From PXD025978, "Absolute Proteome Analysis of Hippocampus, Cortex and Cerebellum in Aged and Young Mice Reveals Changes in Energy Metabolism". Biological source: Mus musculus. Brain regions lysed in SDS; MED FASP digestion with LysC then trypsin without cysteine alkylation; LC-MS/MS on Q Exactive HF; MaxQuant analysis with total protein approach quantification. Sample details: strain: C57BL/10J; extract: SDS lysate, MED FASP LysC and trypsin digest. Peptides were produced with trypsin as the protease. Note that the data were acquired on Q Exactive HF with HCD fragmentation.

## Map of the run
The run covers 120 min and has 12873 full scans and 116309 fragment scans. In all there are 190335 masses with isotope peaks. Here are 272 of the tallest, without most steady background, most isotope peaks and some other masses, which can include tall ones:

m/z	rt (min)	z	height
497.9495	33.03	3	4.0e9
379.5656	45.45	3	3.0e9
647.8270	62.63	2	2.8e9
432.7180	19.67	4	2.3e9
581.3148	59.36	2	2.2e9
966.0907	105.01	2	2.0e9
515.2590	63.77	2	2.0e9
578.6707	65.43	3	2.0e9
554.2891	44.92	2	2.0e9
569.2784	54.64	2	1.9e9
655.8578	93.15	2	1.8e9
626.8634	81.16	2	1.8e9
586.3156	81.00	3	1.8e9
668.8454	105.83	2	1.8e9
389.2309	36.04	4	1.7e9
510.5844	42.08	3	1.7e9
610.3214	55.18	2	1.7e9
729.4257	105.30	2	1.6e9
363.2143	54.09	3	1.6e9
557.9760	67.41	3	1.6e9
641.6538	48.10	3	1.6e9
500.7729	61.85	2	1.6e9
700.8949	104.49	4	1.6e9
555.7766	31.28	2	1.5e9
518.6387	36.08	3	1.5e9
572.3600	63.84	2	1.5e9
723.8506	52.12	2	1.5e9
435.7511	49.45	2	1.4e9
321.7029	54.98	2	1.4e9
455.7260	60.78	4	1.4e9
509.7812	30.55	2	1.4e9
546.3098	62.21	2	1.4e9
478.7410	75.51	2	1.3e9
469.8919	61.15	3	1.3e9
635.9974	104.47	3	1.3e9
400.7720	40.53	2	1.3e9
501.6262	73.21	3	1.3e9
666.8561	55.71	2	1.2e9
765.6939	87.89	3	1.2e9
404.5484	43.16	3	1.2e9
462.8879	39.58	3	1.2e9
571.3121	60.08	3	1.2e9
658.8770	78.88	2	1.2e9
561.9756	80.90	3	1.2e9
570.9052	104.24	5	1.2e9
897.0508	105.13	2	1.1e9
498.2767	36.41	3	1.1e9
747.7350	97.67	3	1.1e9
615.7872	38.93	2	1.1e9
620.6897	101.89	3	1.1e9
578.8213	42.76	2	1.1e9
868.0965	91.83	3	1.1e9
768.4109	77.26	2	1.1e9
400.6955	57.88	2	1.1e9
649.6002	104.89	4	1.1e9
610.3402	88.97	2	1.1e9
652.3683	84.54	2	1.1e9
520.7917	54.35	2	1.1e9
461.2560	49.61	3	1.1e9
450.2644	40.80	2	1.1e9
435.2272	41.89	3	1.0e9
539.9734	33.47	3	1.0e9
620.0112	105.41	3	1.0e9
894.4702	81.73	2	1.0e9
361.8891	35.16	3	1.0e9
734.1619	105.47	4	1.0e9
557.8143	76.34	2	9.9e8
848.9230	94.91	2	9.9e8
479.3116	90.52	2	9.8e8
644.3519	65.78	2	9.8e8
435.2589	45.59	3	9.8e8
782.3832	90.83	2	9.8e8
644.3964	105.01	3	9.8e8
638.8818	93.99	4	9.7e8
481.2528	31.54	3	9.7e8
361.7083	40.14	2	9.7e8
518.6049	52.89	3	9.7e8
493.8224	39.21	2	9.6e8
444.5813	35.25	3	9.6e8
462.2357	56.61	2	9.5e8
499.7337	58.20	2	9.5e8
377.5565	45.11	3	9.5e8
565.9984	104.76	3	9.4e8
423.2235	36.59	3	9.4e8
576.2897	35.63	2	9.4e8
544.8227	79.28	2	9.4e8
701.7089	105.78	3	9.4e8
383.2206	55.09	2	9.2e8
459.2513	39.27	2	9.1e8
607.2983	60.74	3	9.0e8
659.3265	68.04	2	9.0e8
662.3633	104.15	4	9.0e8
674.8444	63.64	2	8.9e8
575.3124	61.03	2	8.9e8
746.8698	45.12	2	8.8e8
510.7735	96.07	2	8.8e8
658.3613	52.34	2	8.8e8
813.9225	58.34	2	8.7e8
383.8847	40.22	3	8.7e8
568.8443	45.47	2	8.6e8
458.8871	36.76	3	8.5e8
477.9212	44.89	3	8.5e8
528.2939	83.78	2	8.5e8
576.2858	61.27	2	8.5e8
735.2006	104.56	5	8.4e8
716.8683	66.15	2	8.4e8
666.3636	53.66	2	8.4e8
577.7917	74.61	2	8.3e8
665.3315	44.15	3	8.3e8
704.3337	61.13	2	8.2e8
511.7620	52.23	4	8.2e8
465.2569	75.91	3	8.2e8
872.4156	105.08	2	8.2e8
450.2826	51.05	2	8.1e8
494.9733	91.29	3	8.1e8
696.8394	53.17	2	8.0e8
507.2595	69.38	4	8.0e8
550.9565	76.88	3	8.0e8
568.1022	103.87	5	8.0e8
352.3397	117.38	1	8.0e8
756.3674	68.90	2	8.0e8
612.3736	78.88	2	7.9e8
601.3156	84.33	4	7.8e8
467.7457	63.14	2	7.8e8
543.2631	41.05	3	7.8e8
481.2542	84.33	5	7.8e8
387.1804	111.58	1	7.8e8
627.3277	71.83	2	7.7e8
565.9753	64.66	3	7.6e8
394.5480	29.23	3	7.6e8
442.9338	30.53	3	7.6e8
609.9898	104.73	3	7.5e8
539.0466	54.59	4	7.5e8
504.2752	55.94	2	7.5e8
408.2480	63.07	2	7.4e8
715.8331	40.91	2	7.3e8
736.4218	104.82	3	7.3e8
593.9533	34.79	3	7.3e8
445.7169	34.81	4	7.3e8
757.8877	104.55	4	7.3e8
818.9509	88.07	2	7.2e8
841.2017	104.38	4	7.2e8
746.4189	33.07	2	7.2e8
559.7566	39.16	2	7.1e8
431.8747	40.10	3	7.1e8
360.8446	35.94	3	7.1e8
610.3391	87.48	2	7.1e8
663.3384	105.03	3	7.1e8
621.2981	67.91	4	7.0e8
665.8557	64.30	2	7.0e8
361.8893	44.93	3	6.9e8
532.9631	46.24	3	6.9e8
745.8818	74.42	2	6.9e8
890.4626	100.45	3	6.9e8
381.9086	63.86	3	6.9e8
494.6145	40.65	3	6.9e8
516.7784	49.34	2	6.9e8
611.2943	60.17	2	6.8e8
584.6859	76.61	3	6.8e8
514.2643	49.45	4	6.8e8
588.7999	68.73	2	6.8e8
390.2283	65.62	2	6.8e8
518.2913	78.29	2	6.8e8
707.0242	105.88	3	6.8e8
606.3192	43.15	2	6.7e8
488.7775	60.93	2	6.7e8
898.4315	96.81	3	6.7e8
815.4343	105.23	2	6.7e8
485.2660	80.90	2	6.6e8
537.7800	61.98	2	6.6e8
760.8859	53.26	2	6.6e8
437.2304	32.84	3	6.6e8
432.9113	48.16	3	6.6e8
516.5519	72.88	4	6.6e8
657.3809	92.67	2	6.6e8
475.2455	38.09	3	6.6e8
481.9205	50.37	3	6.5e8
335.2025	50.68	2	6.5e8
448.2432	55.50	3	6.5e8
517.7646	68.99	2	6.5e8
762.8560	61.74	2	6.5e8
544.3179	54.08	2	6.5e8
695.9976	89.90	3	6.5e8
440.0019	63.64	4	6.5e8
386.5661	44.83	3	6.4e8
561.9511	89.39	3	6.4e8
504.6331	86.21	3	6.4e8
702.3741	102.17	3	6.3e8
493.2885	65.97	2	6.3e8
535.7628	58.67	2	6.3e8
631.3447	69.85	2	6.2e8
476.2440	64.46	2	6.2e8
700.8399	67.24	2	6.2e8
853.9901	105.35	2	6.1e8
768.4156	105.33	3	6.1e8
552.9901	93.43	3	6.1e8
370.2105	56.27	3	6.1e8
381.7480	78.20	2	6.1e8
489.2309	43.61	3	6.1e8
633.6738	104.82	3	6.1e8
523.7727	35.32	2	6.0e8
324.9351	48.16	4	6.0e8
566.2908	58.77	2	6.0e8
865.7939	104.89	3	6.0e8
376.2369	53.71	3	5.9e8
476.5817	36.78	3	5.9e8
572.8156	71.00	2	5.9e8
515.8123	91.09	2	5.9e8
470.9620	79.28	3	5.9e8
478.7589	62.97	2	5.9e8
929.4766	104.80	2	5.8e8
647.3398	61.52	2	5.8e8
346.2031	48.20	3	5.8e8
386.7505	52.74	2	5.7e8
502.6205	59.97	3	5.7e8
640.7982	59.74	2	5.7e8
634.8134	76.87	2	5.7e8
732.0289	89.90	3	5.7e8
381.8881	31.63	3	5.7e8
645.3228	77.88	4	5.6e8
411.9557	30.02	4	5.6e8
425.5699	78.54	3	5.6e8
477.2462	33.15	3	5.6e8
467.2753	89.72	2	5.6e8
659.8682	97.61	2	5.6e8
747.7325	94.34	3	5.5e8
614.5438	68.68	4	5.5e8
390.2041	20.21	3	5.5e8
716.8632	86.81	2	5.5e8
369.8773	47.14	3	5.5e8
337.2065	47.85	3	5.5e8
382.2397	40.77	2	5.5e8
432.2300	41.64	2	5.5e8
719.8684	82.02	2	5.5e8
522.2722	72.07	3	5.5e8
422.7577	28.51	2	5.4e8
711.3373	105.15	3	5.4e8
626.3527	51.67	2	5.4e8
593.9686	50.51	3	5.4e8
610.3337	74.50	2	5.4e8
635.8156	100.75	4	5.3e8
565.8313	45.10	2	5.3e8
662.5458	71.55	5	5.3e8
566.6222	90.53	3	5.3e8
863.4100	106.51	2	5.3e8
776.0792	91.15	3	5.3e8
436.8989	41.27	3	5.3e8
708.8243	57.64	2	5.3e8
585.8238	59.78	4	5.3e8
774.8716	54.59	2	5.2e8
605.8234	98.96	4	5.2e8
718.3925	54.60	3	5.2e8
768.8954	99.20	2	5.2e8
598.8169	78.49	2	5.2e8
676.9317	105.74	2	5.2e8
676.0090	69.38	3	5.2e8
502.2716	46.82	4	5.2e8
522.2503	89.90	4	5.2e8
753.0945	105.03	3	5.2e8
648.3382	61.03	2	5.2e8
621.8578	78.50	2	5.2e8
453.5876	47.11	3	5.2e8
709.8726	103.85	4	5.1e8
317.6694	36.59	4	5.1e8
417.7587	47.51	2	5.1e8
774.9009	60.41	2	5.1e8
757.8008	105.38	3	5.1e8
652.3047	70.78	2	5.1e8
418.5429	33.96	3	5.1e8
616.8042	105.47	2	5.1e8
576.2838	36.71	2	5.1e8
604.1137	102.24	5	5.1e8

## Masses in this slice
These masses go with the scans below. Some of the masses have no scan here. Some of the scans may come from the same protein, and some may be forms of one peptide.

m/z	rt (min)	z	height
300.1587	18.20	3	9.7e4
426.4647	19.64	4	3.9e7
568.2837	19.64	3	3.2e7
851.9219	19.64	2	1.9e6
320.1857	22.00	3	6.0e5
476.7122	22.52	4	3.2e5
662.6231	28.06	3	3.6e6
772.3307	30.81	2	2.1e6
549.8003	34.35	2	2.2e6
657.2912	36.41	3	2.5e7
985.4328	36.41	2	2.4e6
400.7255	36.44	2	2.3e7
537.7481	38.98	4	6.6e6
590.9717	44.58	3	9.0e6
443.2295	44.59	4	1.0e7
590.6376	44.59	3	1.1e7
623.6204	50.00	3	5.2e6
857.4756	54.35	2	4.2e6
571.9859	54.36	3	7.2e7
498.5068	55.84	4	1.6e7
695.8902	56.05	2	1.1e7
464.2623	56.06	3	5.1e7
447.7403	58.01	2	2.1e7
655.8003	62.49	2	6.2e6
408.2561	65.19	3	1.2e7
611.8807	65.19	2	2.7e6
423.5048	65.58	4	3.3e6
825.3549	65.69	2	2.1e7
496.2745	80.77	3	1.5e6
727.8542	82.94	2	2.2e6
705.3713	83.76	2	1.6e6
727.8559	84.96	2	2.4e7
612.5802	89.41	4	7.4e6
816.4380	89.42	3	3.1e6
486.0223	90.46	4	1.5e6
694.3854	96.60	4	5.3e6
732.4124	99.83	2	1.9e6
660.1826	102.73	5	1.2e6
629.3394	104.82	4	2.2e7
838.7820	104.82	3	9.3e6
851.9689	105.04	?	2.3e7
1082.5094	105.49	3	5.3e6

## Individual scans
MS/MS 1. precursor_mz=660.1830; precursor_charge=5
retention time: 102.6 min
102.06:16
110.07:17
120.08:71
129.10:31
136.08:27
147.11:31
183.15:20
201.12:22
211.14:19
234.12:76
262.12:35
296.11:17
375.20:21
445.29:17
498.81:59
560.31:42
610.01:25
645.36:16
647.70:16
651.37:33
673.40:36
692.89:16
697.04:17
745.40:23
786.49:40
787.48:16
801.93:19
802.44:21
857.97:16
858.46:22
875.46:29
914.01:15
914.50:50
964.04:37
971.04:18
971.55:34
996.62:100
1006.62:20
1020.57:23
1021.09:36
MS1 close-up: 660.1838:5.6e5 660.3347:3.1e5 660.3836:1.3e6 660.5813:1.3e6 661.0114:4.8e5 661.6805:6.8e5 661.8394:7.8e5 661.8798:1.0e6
Proposed sequence: NFLTAAIRPHGIFGPRDPQLVPILIDAARK [highly likely]
What each peak is: y1 147.11, y4 445.29, y5 560.31, y6 673.40, y7 786.49, y9 996.62, y9²⁺ 498.81, b2 262.12, b3 375.20, b19³⁺ 697.04, y1-H2O 129.10, a2 234.12, int. PI-CO 183.15, int. PI 211.14, immonium H 110.07, immonium F 120.08

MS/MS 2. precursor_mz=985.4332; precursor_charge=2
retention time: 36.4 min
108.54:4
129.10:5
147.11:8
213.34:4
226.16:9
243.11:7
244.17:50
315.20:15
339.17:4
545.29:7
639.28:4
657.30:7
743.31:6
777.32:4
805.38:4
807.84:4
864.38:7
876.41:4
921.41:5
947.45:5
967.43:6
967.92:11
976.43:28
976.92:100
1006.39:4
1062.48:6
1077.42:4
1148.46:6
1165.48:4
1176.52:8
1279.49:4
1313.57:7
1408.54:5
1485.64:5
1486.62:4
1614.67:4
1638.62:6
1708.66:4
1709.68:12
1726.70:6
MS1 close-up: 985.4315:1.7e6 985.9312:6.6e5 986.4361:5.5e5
Proposed sequence: QNLEGDHNDAAMETEAPK [almost certain]
What each peak is: y1 147.11, y2 244.17, y3 315.20, y5 545.29, y7 805.38, y8 876.41, y9 947.45, y10 1062.48, y11 1176.52, y12 1313.57, y12²⁺ 657.30, y14 1485.64, y14²⁺ 743.31, y15 1614.67, y15²⁺ 807.84, y16²⁺ 864.38, y17²⁺ 921.41, b2 243.11, b11 1165.48, b16 1726.70, y1-H2O 129.10, y2-H2O 226.16, b3-NH3 339.17, b6-H2O 639.28, b7-NH3 777.32, b9-NH3 1006.39, b10-NH3 1077.42, b11-NH3 1148.46, b12-NH3 1279.49, b13-NH3 1408.54, b15-NH3 1638.62, b16-H2O 1708.66, b16-NH3 1709.68, prec-H2O²⁺ 976.43, prec-NH3²⁺ 976.92

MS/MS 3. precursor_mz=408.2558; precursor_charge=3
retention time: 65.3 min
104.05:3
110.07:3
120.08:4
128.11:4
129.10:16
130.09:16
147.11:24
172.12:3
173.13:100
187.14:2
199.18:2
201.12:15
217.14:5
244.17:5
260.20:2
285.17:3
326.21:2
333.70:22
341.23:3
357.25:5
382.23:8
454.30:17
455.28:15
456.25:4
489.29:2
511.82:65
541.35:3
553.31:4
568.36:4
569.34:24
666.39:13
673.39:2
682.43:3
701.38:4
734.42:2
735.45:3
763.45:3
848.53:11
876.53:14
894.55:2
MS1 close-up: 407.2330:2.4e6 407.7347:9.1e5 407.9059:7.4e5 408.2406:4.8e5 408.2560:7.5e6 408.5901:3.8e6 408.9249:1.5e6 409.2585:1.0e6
Proposed sequence: SLLARVEPPLK [almost certain]
What each peak is: y1 147.11, y2 260.20, y3 357.25, y4 454.30, y8²⁺ 455.28, y9²⁺ 511.82, y10²⁺ 568.36, b2 201.12, b5 541.35, y1-H2O 129.10, y1-NH3 130.09, a2 173.13, int. LAR 341.23, int. ARVE 456.25

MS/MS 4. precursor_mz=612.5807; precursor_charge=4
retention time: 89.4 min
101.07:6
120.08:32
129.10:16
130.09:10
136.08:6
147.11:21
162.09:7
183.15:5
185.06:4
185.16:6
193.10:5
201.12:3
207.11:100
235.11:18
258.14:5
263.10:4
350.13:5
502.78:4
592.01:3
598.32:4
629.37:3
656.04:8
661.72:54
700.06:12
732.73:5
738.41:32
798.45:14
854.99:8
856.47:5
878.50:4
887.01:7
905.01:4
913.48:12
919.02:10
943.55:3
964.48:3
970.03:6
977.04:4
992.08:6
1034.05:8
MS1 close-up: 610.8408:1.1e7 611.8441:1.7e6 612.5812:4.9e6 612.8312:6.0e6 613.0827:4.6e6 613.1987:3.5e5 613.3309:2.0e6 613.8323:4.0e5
Proposed sequence: SFDDPIVQTERIRLPYELQK [highly likely]
What each peak is: y1 147.11, y14²⁺ 887.01, y15²⁺ 943.55, y15³⁺ 629.37, y16²⁺ 992.08, y16³⁺ 661.72, y17³⁺ 700.06, y18³⁺ 738.41, b2 235.11, b3 350.13, y1-H2O 129.10, y1-NH3 130.09, y2-NH3 258.14, y14-NH3²⁺ 878.50, a2 207.11, int. FD 263.10, immonium Q 101.07, immonium F 120.08, immonium Y 136.08

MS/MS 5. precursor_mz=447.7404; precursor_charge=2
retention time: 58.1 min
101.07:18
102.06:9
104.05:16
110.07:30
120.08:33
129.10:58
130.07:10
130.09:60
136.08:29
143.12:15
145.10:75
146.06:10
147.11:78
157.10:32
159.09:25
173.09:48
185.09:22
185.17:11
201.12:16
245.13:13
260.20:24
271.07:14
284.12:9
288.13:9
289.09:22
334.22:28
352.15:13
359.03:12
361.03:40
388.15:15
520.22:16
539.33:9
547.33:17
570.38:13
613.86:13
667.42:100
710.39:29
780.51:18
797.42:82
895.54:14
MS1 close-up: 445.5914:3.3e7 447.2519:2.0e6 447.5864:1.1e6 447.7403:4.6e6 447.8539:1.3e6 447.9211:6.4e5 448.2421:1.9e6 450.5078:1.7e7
Proposed sequence: PSYTWLK [almost certain]
What each peak is: y1 147.11, y2 260.20, y4 547.33, y5 710.39, y6 797.42, b2 185.09, y1-H2O 129.10, y1-NH3 130.09, a2 157.10, int. SYT 352.15, immonium Y 136.08, immonium W 159.09

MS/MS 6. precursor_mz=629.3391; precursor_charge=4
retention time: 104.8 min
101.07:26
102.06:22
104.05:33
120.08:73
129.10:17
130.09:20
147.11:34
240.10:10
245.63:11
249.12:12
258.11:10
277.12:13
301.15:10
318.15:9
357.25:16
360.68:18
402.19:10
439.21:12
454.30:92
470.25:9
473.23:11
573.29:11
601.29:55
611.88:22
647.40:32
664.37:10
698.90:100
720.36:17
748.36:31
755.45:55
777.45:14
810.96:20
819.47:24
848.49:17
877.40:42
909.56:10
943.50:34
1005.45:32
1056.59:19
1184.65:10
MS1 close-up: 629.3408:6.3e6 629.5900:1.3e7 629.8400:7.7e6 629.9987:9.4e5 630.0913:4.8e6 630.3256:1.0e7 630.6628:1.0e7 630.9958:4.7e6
Against scan 3, the neutral mass is about 1291.58 Da heavier. The peaks in common include that scan's y1, y3 and y4.
Proposed sequence: MNRAQFEQLCASLLARVEPPLK [almost certain]
What each peak is: y1 147.11, y3 357.25, y4 454.30, y8 909.56, y11²⁺ 611.88, y12²⁺ 647.40, y13²⁺ 698.90, y14²⁺ 755.45, y15²⁺ 819.47, b3 402.19, b4 473.23, b5 601.29, b5²⁺ 301.15, b6 748.36, b7 877.40, b7²⁺ 439.21, b8 1005.45, y1-H2O 129.10, y1-NH3 130.09, y15-NH3²⁺ 810.96, a5 573.29, a6 720.36, int. EQ-H2O 240.10, int. FE-CO 249.12, int. EQ 258.11, int. FE 277.12, int. NRAQ 470.25, immonium Q 101.07, immonium E 102.06, immonium M 104.05, immonium F 120.08

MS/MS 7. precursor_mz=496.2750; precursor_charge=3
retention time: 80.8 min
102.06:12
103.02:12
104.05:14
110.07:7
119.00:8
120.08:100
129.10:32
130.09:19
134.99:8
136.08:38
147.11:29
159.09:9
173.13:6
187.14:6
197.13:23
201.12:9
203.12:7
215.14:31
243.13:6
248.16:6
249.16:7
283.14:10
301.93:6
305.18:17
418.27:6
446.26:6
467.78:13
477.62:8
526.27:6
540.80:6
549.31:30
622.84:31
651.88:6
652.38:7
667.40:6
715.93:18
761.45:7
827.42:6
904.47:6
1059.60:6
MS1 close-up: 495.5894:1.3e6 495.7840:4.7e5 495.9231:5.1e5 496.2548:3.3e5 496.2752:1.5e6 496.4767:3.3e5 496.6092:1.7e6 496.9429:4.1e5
Proposed sequence: ELFYRVNFIGTK [almost certain]
What each peak is: y1 147.11, y2 248.16, y3 305.18, y4 418.27, y8²⁺ 467.78, y9²⁺ 549.31, y10²⁺ 622.84, b2 243.13, y1-H2O 129.10, y1-NH3 130.09, y4-NH3²⁺ 201.12, y9-NH3²⁺ 540.80, b7-H2O 904.47, b8-H2O²⁺ 526.27, a1 102.06, a2 215.14, immonium F 120.08, immonium Y 136.08

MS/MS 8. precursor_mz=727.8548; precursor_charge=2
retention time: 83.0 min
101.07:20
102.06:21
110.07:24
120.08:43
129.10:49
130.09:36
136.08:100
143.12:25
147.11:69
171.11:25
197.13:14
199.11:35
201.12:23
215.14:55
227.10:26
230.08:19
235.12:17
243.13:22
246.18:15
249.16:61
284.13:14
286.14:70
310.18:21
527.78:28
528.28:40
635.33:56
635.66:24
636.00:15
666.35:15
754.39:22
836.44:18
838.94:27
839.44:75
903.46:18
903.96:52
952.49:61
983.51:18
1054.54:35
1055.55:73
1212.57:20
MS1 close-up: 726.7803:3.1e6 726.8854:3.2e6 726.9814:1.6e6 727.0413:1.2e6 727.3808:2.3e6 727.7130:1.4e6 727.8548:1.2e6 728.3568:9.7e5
Proposed sequence: ELDNFCNPIVYK [highly likely]
What each peak is: y1 147.11, y2 310.18, y7 836.44, y8 983.51, y10 1212.57, b2 243.13, y1-H2O 129.10, y1-NH3 130.09, a1 102.06, a2 215.14, immonium F 120.08, immonium Y 136.08

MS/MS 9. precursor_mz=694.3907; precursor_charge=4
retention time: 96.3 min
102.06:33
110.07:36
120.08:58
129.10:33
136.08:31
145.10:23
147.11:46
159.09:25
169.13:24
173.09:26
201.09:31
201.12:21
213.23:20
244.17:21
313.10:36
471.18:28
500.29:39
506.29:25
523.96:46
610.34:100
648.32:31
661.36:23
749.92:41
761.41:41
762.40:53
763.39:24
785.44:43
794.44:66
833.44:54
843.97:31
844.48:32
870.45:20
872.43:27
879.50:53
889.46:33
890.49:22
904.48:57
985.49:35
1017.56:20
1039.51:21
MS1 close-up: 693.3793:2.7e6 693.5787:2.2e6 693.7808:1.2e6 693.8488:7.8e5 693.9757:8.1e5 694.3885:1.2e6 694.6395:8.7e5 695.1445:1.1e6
Proposed sequence: LARMQLHGIAQPVTAVALAATSLQADK [highly likely]
What each peak is: y1 147.11, y6 661.36, y7 762.40, y8 833.44, y9 904.48, y10 1017.56, b11²⁺ 610.34, b14³⁺ 506.29, b15²⁺ 794.44, b17²⁺ 879.50, y1-H2O 129.10, b14-H2O²⁺ 749.92, b15-H2O²⁺ 785.44, int. TA-CO 145.10, int. TA 173.09, int. VT 201.12, immonium H 110.07

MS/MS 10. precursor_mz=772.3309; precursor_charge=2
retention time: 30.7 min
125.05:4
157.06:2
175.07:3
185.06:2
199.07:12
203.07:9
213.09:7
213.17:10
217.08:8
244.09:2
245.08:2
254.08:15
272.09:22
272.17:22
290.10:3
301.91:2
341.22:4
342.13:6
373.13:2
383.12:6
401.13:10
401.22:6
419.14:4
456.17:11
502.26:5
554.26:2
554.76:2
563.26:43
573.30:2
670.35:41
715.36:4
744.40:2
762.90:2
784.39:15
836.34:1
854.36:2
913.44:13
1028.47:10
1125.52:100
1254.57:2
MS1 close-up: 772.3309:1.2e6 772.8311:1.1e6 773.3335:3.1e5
Proposed sequence: DSSEPDENPATEPR [almost certain]
What each peak is: y2 272.17, y3 401.22, y4 502.26, y5 573.30, y6 670.35, y7 784.39, y8 913.44, y9 1028.47, y10 1125.52, y10²⁺ 563.26, y11 1254.57, b2 203.07, b3 290.10, b4 419.14, y10-H2O²⁺ 554.26, y10-NH3²⁺ 554.76, b2-H2O 185.06, b3-H2O 272.09, b4-H2O 401.13, a2 175.07, int. SE-H2O 199.07, int. PD 213.09, int. SE 217.08, int. EN 244.09, int. DE 245.08, int. EPD 342.13, int. PDEN 456.17

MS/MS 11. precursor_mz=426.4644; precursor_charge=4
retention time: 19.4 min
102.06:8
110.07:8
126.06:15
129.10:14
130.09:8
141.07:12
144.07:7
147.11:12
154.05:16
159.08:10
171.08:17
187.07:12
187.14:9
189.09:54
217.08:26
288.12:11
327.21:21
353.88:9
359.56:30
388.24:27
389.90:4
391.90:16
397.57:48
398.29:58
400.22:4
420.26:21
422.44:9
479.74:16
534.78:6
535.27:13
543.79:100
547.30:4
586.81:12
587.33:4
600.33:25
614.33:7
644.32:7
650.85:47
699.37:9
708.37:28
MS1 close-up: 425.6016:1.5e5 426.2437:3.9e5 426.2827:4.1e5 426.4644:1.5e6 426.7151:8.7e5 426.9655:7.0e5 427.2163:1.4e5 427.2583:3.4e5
Proposed sequence: SEADTLPRSGEQERK [highly likely]
What each peak is: y1 147.11, y9²⁺ 543.79, y10²⁺ 600.33, y11²⁺ 650.85, y12²⁺ 708.37, b2 217.08, b3 288.12, y1-H2O 129.10, y1-NH3 130.09, y9-H2O²⁺ 534.78, y9-NH3²⁺ 535.27, y12-H2O²⁺ 699.37, a2 189.09, int. AD-CO 159.08, int. AD 187.07, immonium E 102.06

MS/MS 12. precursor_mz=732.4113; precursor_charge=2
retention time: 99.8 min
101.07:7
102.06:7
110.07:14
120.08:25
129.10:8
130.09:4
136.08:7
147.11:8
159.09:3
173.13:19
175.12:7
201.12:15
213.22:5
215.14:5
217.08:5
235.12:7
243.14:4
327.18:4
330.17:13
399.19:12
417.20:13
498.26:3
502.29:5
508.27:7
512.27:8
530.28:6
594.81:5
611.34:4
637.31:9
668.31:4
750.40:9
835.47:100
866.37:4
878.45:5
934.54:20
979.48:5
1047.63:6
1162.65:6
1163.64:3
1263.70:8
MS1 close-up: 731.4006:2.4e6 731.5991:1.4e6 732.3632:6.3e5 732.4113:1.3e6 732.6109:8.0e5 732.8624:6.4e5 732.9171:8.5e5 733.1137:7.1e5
Proposed sequence: SITDLVPYSVTLR [almost certain]
What each peak is: y1 175.12, y7 835.47, y8 934.54, y9 1047.63, y10 1162.65, y11 1263.70, b2 201.12, b4 417.20, b5 530.28, b4-H2O 399.19, b5-H2O 512.27, b6-H2O 611.34, a2 173.13, a5 502.29, int. IT 215.14, int. TD 217.08, int. ITD 330.17, immonium Y 136.08

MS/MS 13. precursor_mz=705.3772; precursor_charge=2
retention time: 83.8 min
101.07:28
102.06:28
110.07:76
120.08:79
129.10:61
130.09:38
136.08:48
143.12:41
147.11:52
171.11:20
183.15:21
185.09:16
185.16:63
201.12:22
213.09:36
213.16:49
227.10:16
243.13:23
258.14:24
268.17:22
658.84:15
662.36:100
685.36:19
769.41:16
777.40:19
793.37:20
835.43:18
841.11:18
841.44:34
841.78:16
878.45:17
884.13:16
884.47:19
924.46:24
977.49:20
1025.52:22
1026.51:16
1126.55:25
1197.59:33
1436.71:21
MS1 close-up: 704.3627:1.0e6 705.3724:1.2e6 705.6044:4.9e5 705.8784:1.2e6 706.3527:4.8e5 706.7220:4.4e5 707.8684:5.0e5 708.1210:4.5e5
Proposed sequence: VLATTFDPYLGGR [almost certain]
What each peak is: y6 662.36, y7 777.40, y8 924.46, y9 1025.52, y10 1126.55, y11 1197.59, b2 213.16, a2 185.16, immonium F 120.08, immonium Y 136.08

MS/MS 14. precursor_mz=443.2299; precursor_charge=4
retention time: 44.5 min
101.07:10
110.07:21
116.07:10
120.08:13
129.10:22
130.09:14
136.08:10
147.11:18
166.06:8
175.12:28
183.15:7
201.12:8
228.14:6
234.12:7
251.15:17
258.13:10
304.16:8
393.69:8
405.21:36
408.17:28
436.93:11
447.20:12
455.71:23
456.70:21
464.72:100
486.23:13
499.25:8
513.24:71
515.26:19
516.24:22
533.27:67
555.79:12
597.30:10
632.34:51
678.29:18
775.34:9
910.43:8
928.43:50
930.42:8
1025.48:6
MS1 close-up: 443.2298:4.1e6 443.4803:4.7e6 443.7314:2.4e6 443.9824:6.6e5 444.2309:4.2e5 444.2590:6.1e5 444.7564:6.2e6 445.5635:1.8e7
Proposed sequence: LHGRSFDDPIVQTER [almost certain]
What each peak is: y1 175.12, y2 304.16, y3 405.21, y4 533.27, y5 632.34, b2 251.15, b8 928.43, b8²⁺ 464.72, b9 1025.48, b9²⁺ 513.24, y4-H2O 515.26, y4-NH3 516.24, y4-H2O²⁺ 258.13, b8-H2O 910.43, b8-H2O²⁺ 455.71, int. VQ 228.14, immonium Q 101.07, immonium H 110.07, immonium F 120.08

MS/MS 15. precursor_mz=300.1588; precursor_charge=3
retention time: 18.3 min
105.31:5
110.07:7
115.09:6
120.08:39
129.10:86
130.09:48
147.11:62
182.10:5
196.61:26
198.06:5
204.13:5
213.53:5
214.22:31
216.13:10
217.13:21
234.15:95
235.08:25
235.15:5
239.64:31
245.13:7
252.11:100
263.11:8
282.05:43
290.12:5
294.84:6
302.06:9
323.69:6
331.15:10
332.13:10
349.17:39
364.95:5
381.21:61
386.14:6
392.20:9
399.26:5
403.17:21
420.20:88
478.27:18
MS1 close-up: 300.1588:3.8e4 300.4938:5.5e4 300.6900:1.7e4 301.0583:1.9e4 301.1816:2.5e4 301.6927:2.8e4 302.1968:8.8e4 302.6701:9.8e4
Proposed sequence: NHPAPFSK as its M+1 isotope [almost certain]
What each peak is: y1 147.11, y2 234.15, y3 381.21, y4 478.27, y4²⁺ 239.64, y6²⁺ 323.69, b2 252.11, b3 349.17, b4 420.20, y1-H2O 129.10, y1-NH3 130.09, y2-H2O 216.13, b2-NH3 235.08, b3-H2O 331.15, b3-NH3 332.13, b4-NH3 403.17, a4 392.20, int. PF-CO 217.13, int. PF 245.13, immonium H 110.07, immonium F 120.08

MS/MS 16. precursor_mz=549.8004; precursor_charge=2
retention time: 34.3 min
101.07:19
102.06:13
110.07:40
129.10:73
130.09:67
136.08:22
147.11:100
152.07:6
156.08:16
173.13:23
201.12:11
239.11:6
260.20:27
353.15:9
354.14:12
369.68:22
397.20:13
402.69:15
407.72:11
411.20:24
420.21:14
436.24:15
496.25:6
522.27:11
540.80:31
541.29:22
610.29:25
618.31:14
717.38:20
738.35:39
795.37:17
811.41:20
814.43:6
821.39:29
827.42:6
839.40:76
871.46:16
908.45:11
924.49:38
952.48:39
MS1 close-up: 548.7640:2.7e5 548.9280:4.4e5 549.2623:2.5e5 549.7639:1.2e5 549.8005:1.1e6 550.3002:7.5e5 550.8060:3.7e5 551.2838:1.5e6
Proposed sequence: (-17.03)-QDRINQTIK [almost certain]
What each peak is: y1 147.11, y2 260.20, b4 496.25, b5 610.29, b6 738.35, b6²⁺ 369.68, b7 839.40, b7²⁺ 420.21, b8 952.48, y1-H2O 129.10, y1-NH3 130.09, b7-H2O 821.39, b7-H2O²⁺ 411.20, a7 811.41, a8 924.49, immonium Q 101.07

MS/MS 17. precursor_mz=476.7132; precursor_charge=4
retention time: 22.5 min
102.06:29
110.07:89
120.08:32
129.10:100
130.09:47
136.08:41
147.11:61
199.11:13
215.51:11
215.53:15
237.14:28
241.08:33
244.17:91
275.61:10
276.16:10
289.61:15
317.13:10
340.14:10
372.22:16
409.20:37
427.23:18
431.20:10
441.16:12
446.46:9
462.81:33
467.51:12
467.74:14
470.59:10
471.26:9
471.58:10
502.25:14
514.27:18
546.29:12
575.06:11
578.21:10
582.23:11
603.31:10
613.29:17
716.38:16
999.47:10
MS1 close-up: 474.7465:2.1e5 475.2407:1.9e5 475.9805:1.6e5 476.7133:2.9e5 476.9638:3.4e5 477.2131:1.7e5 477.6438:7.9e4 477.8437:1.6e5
Proposed sequence: CHAEHTPEEEIDHTGAK [highly likely]
What each peak is: y1 147.11, y9 999.47, y11²⁺ 613.29, y11³⁺ 409.20, b2 241.08, b4 441.16, b5 578.21, b5²⁺ 289.61, b6²⁺ 340.14, b10²⁺ 582.23, y1-H2O 129.10, y1-NH3 130.09, immonium E 102.06, immonium H 110.07

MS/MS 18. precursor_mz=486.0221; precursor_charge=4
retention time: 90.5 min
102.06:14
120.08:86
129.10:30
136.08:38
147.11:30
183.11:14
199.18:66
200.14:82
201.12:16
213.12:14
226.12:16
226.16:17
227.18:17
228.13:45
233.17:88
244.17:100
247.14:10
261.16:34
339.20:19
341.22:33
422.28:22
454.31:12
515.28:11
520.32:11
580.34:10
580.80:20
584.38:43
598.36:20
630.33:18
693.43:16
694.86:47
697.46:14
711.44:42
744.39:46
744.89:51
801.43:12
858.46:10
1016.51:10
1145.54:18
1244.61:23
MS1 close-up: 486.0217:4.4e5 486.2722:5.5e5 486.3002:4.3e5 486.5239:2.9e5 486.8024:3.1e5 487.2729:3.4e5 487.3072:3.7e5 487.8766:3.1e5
Proposed sequence: IINIVEVMSRHEYLPK [almost certain]
What each peak is: y1 147.11, y2 244.17, y4 520.32, y8²⁺ 515.28, y9²⁺ 580.80, y10²⁺ 630.33, y11²⁺ 694.86, y12²⁺ 744.39, b2 227.18, b3 341.22, b4 454.31, y1-H2O 129.10, y2-H2O 226.16, a2 199.18, immonium E 102.06, immonium Y 136.08, y12²⁺ M+1 744.89

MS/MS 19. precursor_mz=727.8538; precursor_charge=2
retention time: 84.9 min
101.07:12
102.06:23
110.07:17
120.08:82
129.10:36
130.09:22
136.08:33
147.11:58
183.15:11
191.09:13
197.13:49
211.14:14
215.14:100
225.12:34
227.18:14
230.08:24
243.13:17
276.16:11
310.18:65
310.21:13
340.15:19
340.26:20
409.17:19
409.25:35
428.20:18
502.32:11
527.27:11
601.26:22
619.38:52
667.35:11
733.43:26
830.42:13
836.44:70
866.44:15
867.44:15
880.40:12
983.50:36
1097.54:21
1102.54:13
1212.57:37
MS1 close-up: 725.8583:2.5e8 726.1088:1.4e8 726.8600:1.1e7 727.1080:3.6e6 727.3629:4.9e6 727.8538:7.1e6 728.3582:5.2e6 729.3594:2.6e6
Same precursor as scan 8, but 2 min later. Recurring here: scan 8's b2, y1, y2, y7, y8 and y10.
Proposed sequence: ELDNFCNPIVYK [almost certain]
What each peak is: y1 147.11, y2 310.18, y3 409.25, y5 619.38, y6 733.43, y7 836.44, y8 983.50, y9 1097.54, y10 1212.57, b2 243.13, y1-H2O 129.10, y1-NH3 130.09, b2-H2O 225.12, b3-H2O 340.15, b5-H2O 601.26, a1 102.06, a2 215.14, int. PI-CO 183.15, int. PI 211.14, int. DN 230.08, int. PIV 310.21, int. CNPI 428.20, immonium F 120.08, immonium Y 136.08

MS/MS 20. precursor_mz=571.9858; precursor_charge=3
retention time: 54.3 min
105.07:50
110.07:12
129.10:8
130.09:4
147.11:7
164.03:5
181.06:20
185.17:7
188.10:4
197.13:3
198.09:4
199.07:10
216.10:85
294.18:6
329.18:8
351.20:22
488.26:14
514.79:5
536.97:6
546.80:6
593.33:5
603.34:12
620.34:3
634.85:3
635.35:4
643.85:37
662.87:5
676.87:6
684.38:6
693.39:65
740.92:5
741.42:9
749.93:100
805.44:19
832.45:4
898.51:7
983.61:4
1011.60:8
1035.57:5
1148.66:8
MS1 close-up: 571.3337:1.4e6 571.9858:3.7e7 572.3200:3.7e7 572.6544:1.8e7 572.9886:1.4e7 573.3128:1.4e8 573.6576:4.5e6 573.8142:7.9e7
Proposed sequence: SQIVTNVRNTIHGFK [almost certain]
What each peak is: y1 147.11, y2 294.18, y3 351.20, y4 488.26, y10²⁺ 593.33, y11²⁺ 643.85, y12²⁺ 693.39, y13²⁺ 749.93, b2 216.10, b3 329.18, b8 898.51, y1-H2O 129.10, y1-NH3 130.09, y6-H2O 684.38, y11-H2O²⁺ 634.85, y11-NH3²⁺ 635.35, y13-H2O²⁺ 740.92, y13-NH3²⁺ 741.42, y14-NH3²⁺ 805.44, b2-H2O 198.09, b2-NH3 199.07, a2 188.10, immonium H 110.07

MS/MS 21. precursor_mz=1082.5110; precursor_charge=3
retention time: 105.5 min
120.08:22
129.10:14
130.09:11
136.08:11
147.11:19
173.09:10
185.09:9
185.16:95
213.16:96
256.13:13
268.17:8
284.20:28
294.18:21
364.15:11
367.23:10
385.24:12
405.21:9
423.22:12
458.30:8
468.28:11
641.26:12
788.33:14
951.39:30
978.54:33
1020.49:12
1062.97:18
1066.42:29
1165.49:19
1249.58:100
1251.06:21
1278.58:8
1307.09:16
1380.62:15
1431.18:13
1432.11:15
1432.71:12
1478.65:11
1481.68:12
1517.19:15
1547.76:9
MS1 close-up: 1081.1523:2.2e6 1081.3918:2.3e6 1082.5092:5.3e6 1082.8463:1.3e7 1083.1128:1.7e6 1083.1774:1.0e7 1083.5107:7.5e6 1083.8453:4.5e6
Proposed sequence: VLATTFDPYLGGRNFDEALVDYFCDEFK [almost certain]
What each peak is: y1 147.11, y2 294.18, y3 423.22, y5 641.26, y6 788.33, y7 951.39, y8 1066.42, y9 1165.49, y10 1278.58, y12 1478.65, y18²⁺ 1062.97, y21²⁺ 1249.58, y22²⁺ 1307.09, y23²⁺ 1380.62, y25²⁺ 1481.68, y26²⁺ 1517.19, b2 213.16, b3 284.20, b4 385.24, y1-H2O 129.10, y1-NH3 130.09, y3-H2O 405.21, b4-H2O 367.23, b5-H2O 468.28, a2 185.16, int. AT 173.09, int. TFD 364.15, immonium F 120.08, immonium Y 136.08

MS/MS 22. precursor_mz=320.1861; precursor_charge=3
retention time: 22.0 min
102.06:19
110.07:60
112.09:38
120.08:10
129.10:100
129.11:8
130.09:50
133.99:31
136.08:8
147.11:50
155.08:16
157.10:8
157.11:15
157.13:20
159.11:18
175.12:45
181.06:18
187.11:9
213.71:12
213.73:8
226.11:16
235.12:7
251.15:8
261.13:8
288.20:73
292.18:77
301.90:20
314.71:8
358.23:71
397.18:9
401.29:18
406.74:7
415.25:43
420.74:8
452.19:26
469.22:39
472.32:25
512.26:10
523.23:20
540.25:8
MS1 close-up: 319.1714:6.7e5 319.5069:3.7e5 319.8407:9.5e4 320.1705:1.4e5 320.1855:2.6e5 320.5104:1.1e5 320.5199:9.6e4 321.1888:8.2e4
Proposed sequence: ENSRALLR [almost certain]
What each peak is: y1 175.12, y2 288.20, y3 401.29, y4 472.32, y5²⁺ 314.71, y6²⁺ 358.23, y7²⁺ 415.25, y1-H2O 157.11, y7-NH3²⁺ 406.74, b4-H2O 469.22, b5-H2O 540.25, a1 102.06, immonium R-NH3 112.09, immonium R 129.11

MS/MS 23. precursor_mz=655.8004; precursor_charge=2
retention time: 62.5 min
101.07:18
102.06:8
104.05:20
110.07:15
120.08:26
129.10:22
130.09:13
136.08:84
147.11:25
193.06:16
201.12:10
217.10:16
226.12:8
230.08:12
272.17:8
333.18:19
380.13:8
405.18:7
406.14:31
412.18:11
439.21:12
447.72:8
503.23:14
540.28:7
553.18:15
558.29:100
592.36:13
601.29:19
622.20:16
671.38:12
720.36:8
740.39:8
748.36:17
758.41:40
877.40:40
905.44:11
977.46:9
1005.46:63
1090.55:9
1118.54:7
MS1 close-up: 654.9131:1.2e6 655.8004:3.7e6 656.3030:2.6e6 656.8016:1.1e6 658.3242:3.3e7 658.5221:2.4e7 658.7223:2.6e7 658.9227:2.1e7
Against scan 6, this peptide measures about 1203.74 Da lighter. The peaks in common include scan 6's b5, b6, b7, b7²⁺ and b8.
Proposed sequence: MNRAQFEQLCA [highly likely]
What each peak is: y2 193.06, b5 601.29, b6 748.36, b7 877.40, b7²⁺ 439.21, b8 1005.46, b8²⁺ 503.23, b9 1118.54, a6 720.36, a8 977.46, a9 1090.55, int. QFE 405.18, immonium Q 101.07, immonium E 102.06, immonium M 104.05, immonium F 120.08

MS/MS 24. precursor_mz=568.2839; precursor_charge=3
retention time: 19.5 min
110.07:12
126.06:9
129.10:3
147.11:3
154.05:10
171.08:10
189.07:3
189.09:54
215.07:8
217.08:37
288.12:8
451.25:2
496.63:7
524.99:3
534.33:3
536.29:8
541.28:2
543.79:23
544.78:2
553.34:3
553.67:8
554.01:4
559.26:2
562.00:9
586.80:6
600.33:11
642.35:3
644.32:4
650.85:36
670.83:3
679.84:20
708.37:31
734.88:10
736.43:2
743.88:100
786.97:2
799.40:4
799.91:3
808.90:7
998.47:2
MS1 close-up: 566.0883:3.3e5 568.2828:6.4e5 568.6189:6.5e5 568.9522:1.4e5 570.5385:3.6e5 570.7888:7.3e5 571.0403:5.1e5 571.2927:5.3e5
The same neutral mass as scan 11, at another charge and at about the same time. Recurring here: that scan's b2, b3, y1, y9²⁺, y10²⁺, y11²⁺ and y12²⁺.
Proposed sequence: SEADTLPRSGEQERK [highly likely]
What each peak is: y1 147.11, y9²⁺ 543.79, y10²⁺ 600.33, y11²⁺ 650.85, y12²⁺ 708.37, y13²⁺ 743.88, b2 217.08, b3 288.12, y1-H2O 129.10, y13-H2O²⁺ 734.88, y14-H2O²⁺ 799.40, a2 189.09

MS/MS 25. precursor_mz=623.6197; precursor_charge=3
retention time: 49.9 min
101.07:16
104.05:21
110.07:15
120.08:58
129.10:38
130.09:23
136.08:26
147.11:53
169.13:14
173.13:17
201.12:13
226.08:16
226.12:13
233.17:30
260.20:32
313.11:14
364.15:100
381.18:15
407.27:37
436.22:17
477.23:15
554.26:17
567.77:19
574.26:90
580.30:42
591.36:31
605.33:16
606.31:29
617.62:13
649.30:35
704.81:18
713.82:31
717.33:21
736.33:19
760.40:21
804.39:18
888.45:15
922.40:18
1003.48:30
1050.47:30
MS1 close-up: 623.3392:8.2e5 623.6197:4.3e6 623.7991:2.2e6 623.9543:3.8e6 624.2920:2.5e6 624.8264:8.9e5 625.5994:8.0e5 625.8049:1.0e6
Proposed sequence: QNSLEYMDQNDDRLK [almost certain]
What each peak is: y1 147.11, y2 260.20, y6 760.40, y7 888.45, y8 1003.48, y9²⁺ 567.77, y10²⁺ 649.30, y11²⁺ 713.82, y1-H2O 129.10, y1-NH3 130.09, y7-NH3²⁺ 436.22, y11-H2O²⁺ 704.81, b2-NH3 226.08, b3-NH3 313.11, b5-H2O 554.26, b6-H2O 717.33, a1 101.07, prec-H2O³⁺ 617.62, immonium M 104.05, immonium Y 136.08

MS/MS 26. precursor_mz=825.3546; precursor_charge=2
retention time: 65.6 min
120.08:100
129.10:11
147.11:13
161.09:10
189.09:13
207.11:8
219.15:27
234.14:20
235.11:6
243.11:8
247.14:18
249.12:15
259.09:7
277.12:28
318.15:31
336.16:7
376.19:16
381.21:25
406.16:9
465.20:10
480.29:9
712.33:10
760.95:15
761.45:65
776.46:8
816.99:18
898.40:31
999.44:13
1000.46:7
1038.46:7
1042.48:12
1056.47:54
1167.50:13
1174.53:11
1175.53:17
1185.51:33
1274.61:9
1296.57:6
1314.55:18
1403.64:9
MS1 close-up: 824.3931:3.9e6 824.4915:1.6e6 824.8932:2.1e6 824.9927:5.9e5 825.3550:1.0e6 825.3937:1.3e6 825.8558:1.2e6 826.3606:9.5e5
Proposed sequence: TSFEEGTGECEVFSK [almost certain]
What each peak is: y1 147.11, y2 234.14, y3 381.21, y4 480.29, y6 712.33, y8 898.40, y9 999.44, y10 1056.47, y11 1185.51, y12 1314.55, b2 189.09, b3 336.16, b4 465.20, y1-H2O 129.10, y10-H2O 1038.46, y11-H2O 1167.50, b3-H2O 318.15, a2 161.09, int. SF-CO 207.11, int. VF-CO 219.15, int. SF 235.11, int. VF 247.14, int. FE-CO 249.12, int. EE 259.09, int. FE 277.12, int. EVF 376.19, int. FEE 406.16, immonium F 120.08

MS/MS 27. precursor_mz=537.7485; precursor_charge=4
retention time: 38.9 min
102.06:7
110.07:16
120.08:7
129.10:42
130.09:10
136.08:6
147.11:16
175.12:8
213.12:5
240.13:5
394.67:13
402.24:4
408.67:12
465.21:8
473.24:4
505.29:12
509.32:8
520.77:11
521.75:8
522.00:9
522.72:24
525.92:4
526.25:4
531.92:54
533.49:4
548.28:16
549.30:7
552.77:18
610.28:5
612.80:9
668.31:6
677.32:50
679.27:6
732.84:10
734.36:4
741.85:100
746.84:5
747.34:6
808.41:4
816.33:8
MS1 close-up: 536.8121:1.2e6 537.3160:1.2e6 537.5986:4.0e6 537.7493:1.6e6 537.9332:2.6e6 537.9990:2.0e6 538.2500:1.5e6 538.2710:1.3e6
Proposed sequence: DERYDHLDPAEM(+15.99)ERVEK [highly likely]
What each peak is: y1 147.11, y9²⁺ 552.77, y10²⁺ 610.28, b5 679.27, b6 816.33, b6²⁺ 408.67, b7²⁺ 465.21, b8²⁺ 522.72, y1-H2O 129.10, y1-NH3 130.09, y9-CH4SO²⁺ 520.77, prec-CH4SO⁴⁺ 521.75, prec-NH3⁴⁺ 533.49, immonium E 102.06, immonium H 110.07, immonium Y 136.08, prec-CH4SO⁴⁺ M+1 522.00

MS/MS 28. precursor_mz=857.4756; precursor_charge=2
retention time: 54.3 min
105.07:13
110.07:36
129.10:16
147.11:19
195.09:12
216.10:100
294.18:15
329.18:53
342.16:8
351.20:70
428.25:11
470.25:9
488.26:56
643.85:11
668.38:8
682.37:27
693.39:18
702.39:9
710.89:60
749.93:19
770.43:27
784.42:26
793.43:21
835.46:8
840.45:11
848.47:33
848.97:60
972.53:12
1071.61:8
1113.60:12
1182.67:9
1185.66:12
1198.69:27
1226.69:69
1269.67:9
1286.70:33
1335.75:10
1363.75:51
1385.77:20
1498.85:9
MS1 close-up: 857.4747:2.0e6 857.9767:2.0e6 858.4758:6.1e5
Same neutral mass as scan 20, at another charge and at about the same time. The peaks in common include scan 20's b3, y1, y2, y3, y4, y11²⁺, y12²⁺ and y13²⁺.
Proposed sequence: SQIVTNVRNTIHGFK [almost certain]
What each peak is: y1 147.11, y2 294.18, y3 351.20, y4 488.26, y6 702.39, y8 972.53, y9 1071.61, y10 1185.66, y11 1286.70, y11²⁺ 643.85, y12 1385.77, y12²⁺ 693.39, y13 1498.85, y13²⁺ 749.93, b2 216.10, b3 329.18, b4 428.25, b10 1113.60, b11 1226.69, b12 1363.75, b12²⁺ 682.37, b13²⁺ 710.89, b14²⁺ 784.42, y1-H2O 129.10, y4-H2O 470.25, y11-NH3 1269.67, a11 1198.69, a12 1335.75, prec-H2O²⁺ 848.47, prec-NH3²⁺ 848.97, int. HG 195.09, int. HGF 342.16, immonium H 110.07

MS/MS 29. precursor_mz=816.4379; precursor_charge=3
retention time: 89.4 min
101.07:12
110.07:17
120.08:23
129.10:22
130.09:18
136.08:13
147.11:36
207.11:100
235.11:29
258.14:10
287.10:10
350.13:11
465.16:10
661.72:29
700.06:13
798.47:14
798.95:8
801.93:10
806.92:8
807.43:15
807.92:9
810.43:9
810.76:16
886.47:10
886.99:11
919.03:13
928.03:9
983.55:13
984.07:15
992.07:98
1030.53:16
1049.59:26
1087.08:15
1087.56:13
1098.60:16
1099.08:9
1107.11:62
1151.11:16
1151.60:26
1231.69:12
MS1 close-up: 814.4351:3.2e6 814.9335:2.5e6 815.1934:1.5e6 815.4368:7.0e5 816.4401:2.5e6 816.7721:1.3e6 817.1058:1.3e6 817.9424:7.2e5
The same neutral mass as scan 4, at another charge and at about the same time. Shared peaks include scan 4's b2, b3, y1, y14²⁺, y16²⁺ and y17³⁺.
Proposed sequence: SFDDPIVQTERIRLPYELQK [highly likely]
What each peak is: y1 147.11, y14²⁺ 886.99, y16²⁺ 992.07, y17²⁺ 1049.59, y17³⁺ 700.06, y18²⁺ 1107.11, b2 235.11, b3 350.13, b4 465.16, b17²⁺ 1030.53, b18²⁺ 1087.08, b19²⁺ 1151.11, y1-H2O 129.10, y1-NH3 130.09, y2-NH3 258.14, y16-NH3²⁺ 983.55, y18-NH3²⁺ 1098.60, a2 207.11, prec-H2O³⁺ 810.43, prec-NH3³⁺ 810.76, immonium Q 101.07, immonium F 120.08, immonium Y 136.08

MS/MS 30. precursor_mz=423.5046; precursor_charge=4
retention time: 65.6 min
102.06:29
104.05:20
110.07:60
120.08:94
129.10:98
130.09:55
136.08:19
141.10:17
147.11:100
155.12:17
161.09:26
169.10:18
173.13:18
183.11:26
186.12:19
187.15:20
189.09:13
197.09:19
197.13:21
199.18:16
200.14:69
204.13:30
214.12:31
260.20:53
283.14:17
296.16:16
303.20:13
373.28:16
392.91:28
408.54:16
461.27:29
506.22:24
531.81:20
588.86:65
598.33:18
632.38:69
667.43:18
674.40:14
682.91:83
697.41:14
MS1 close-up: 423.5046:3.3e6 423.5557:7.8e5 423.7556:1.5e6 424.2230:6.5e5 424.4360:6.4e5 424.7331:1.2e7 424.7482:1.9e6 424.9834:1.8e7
Proposed sequence: VNITSPVRLIHGTVGK [almost certain]
What each peak is: y1 147.11, y2 204.13, y3 303.20, y5 461.27, y6 598.33, y11²⁺ 588.86, y11³⁺ 392.91, y12²⁺ 632.38, y13²⁺ 682.91, b2 214.12, y1-H2O 129.10, y1-NH3 130.09, y13-NH3²⁺ 674.40, b2-NH3 197.09, a2 186.12, int. TS-CO 161.09, int. TS 189.09, int. PV 197.13, immonium H 110.07

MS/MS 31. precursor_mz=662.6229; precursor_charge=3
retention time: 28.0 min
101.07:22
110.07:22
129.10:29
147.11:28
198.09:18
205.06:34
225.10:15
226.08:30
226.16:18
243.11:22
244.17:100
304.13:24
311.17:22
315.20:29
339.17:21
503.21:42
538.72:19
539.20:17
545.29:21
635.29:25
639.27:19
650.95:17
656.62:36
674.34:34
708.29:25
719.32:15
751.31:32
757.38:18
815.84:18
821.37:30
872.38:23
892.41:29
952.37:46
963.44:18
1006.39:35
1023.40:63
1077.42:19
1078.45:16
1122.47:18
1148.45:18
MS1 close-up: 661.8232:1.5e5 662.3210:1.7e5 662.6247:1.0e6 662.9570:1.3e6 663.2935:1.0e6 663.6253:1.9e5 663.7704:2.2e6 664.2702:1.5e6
Compared with scan 2, this peptide measures about 16.00 Da heavier. Recurring here: scan 2's b2, y1, y2, y3 and y5. Shifted by that mass, divided by the ion's charge: that scan's y7 to 821.37, y8 to 892.41, y9 to 963.44, y14²⁺ to 751.31, y15²⁺ to 815.84.
Proposed sequence: QNLEGDHNDAAM(+15.99)ETEAPK [almost certain]
What each peak is: y1 147.11, y2 244.17, y3 315.20, y5 545.29, y6 674.34, y7 821.37, y8 892.41, y9 963.44, y14²⁺ 751.31, y15²⁺ 815.84, y16²⁺ 872.38, b2 243.11, y1-H2O 129.10, y2-H2O 226.16, y14-CH4SO²⁺ 719.32, b2-H2O 225.10, b2-NH3 226.08, b3-NH3 339.17, b6-H2O 639.27, b9-NH3 1006.39, b9-H2O²⁺ 503.21, b10-NH3 1077.42, b10-H2O²⁺ 538.72, b11-NH3 1148.45, a1 101.07, prec-H2O³⁺ 656.62, immonium H 110.07

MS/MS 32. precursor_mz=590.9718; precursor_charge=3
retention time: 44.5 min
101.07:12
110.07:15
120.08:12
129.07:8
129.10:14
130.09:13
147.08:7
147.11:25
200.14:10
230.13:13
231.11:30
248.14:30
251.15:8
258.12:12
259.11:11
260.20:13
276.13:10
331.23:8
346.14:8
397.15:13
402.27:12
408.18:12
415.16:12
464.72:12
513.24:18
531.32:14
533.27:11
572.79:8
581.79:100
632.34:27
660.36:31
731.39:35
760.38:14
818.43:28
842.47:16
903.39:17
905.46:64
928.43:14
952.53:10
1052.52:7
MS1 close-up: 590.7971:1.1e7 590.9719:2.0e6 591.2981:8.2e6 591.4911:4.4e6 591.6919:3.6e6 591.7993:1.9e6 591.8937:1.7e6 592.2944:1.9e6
Proposed sequence: LHGRSFDDPIVQTER as its M+1 isotope [highly likely]
What each peak is: y4 533.27, y5 632.34, y7 842.47, y13²⁺ 760.38, b2 251.15, b8 928.43, b8²⁺ 464.72, b9²⁺ 513.24, immonium Q 101.07, immonium H 110.07, immonium F 120.08

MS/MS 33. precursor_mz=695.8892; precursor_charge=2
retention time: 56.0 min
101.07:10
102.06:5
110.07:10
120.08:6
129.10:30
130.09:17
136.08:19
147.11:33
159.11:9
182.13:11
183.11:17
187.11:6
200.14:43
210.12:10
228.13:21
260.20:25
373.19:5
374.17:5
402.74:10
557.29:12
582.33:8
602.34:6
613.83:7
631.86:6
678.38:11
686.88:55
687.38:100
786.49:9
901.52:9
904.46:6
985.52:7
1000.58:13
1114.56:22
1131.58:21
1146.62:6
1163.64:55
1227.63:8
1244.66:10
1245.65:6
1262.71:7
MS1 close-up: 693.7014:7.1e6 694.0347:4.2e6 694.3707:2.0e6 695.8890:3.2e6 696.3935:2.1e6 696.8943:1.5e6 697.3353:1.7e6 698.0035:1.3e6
Proposed sequence: QVYVDRLQELK [almost certain]
What each peak is: y1 147.11, y2 260.20, y6 786.49, y7 901.52, y8 1000.58, y9 1163.64, y9²⁺ 582.33, y10 1262.71, y10²⁺ 631.86, b2 228.13, b9 1131.58, b10 1244.66, y1-H2O 129.10, y1-NH3 130.09, y9-NH3 1146.62, b2-H2O 210.12, b3-H2O 373.19, b3-NH3 374.17, b8-NH3 985.52, b9-NH3 1114.56, b9-H2O²⁺ 557.29, b10-NH3 1227.63, b10-H2O²⁺ 613.83, a1 101.07, a2 200.14, prec-H2O²⁺ 686.88, prec-NH3²⁺ 687.38, immonium E 102.06, immonium Y 136.08

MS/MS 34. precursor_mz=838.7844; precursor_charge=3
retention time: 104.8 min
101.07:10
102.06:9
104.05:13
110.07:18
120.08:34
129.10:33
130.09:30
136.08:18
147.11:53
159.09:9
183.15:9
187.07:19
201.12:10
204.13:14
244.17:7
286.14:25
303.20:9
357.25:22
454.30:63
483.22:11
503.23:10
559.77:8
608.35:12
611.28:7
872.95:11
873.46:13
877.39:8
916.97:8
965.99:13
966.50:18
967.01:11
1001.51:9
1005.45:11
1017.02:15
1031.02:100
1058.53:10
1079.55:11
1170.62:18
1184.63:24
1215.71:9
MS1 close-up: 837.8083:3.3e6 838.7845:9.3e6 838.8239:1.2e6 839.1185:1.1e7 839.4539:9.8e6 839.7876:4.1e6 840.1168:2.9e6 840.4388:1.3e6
The same neutral mass as scan 6, at another charge and at about the same time. Recurring here: scan 6's b7, b8, y1, y3 and y4.
Proposed sequence: MNRAQFEQLCASLLARVEPPLK [highly likely]
What each peak is: y1 147.11, y3 357.25, y4 454.30, b7 877.39, b8 1005.45, b8²⁺ 503.23, b9²⁺ 559.77, b10²⁺ 611.28, b16²⁺ 916.97, b17²⁺ 966.50, b18²⁺ 1031.02, b19²⁺ 1079.55, b21²⁺ 1184.63, y1-H2O 129.10, y1-NH3 130.09, int. SL 201.12, immonium Q 101.07, immonium E 102.06, immonium M 104.05, immonium F 120.08

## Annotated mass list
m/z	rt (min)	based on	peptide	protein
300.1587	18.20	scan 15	NHPAPFSK as its M+1 isotope	Hspa4l
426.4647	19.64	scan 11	SEADTLPRSGEQERK	Hepacam
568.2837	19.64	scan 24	SEADTLPRSGEQERK	Hepacam
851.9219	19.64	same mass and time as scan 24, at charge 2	SEADTLPRSGEQERK	Hepacam
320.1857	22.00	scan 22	ENSRALLR	Hspa4l
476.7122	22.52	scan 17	CHAEHTPEEEIDHTGAK	Hspa4l
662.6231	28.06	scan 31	QNLEGDHNDAAM(+15.99)ETEAPK	Hspa4l
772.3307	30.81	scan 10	DSSEPDENPATEPR	Hepacam
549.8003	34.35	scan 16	(-17.03)-QDRINQTIK	Hspa4l
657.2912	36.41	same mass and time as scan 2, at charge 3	QNLEGDHNDAAMETEAPK	Hspa4l
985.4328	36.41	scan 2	QNLEGDHNDAAMETEAPK	Hspa4l
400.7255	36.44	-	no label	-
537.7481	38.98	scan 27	DERYDHLDPAEM(+15.99)ERVEK	Hspa4l
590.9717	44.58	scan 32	LHGRSFDDPIVQTER as its M+1 isotope	Hspa4l
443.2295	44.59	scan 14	LHGRSFDDPIVQTER	Hspa4l
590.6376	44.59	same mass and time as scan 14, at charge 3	LHGRSFDDPIVQTER	Hspa4l
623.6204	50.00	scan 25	QNSLEYMDQNDDRLK	Hepacam
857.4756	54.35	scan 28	SQIVTNVRNTIHGFK	Hspa4l
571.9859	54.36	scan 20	SQIVTNVRNTIHGFK	Hspa4l
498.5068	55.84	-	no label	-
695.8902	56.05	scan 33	QVYVDRLQELK	Hspa4l
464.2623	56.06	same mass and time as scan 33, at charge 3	QVYVDRLQELK	Hspa4l
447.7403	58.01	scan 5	PSYTWLK	Hepacam (or a close relative)
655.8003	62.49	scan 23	MNRAQFEQLCA	Hspa4l
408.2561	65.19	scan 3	SLLARVEPPLK	Hspa4l
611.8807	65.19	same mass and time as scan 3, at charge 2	SLLARVEPPLK	Hspa4l
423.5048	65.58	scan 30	VNITSPVRLIHGTVGK	Hepacam
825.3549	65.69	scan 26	TSFEEGTGECEVFSK	Hspa4l
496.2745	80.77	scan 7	ELFYRVNFIGTK	Nsdhl
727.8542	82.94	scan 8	ELDNFCNPIVYK	Hspa4l
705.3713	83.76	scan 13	VLATTFDPYLGGR	Hspa4l
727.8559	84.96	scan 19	ELDNFCNPIVYK	Hspa4l
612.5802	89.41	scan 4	SFDDPIVQTERIRLPYELQK	Hspa4l
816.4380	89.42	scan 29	SFDDPIVQTERIRLPYELQK	Hspa4l
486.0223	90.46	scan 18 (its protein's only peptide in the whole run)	IINIVEVMSRHEYLPK	Atg101 (rests on one peptide)
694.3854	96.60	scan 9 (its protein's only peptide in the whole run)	LARMQLHGIAQPVTAVALAATSLQADK	Gabpa (rests on one peptide)
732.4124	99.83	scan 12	SITDLVPYSVTLR	Hspa4l
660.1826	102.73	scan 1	NFLTAAIRPHGIFGPRDPQLVPILIDAARK	Nsdhl
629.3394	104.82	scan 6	MNRAQFEQLCASLLARVEPPLK	Hspa4l
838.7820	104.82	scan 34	MNRAQFEQLCASLLARVEPPLK	Hspa4l
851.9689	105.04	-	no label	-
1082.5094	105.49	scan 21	VLATTFDPYLGGRNFDEALVDYFCDEFK	Hspa4l

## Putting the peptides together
- Scans 1 and 7: 2 peptides of Sterol-4-alpha-carboxylate 3-dehydrogenase, decarboxylating (Nsdhl, Q9R1J0). These scans cover residues 104-115 and 181-210 of its 362 residues.
- Scans 2, 3, 4, 6, 8, 12, 13, 14, 15, 16, 17, 19, 20, 21, 22, 23, 26, 27, 28, 29, 31, 32, 33 and 34: 18 peptides of Heat shock 70 kDa protein 4L (Hspa4l, P48722). These scans cover residues 54-68, 70-93, 222-249, 258-265, 301-322, 393-405, 408-430, 501-518, 540-556, 565-573, 672-682, 723-739 and 777-788 of its 838 residues.
- Scans 5, 10, 11, 24, 25 and 30: 5 peptides of Hepatic and glial cell adhesion molecule (Hepacam, Q640R3). These scans cover residues 34-49, 176-182, 278-307 and 319-332 of its 418 residues. 1 of the peptides could also come from a close relative.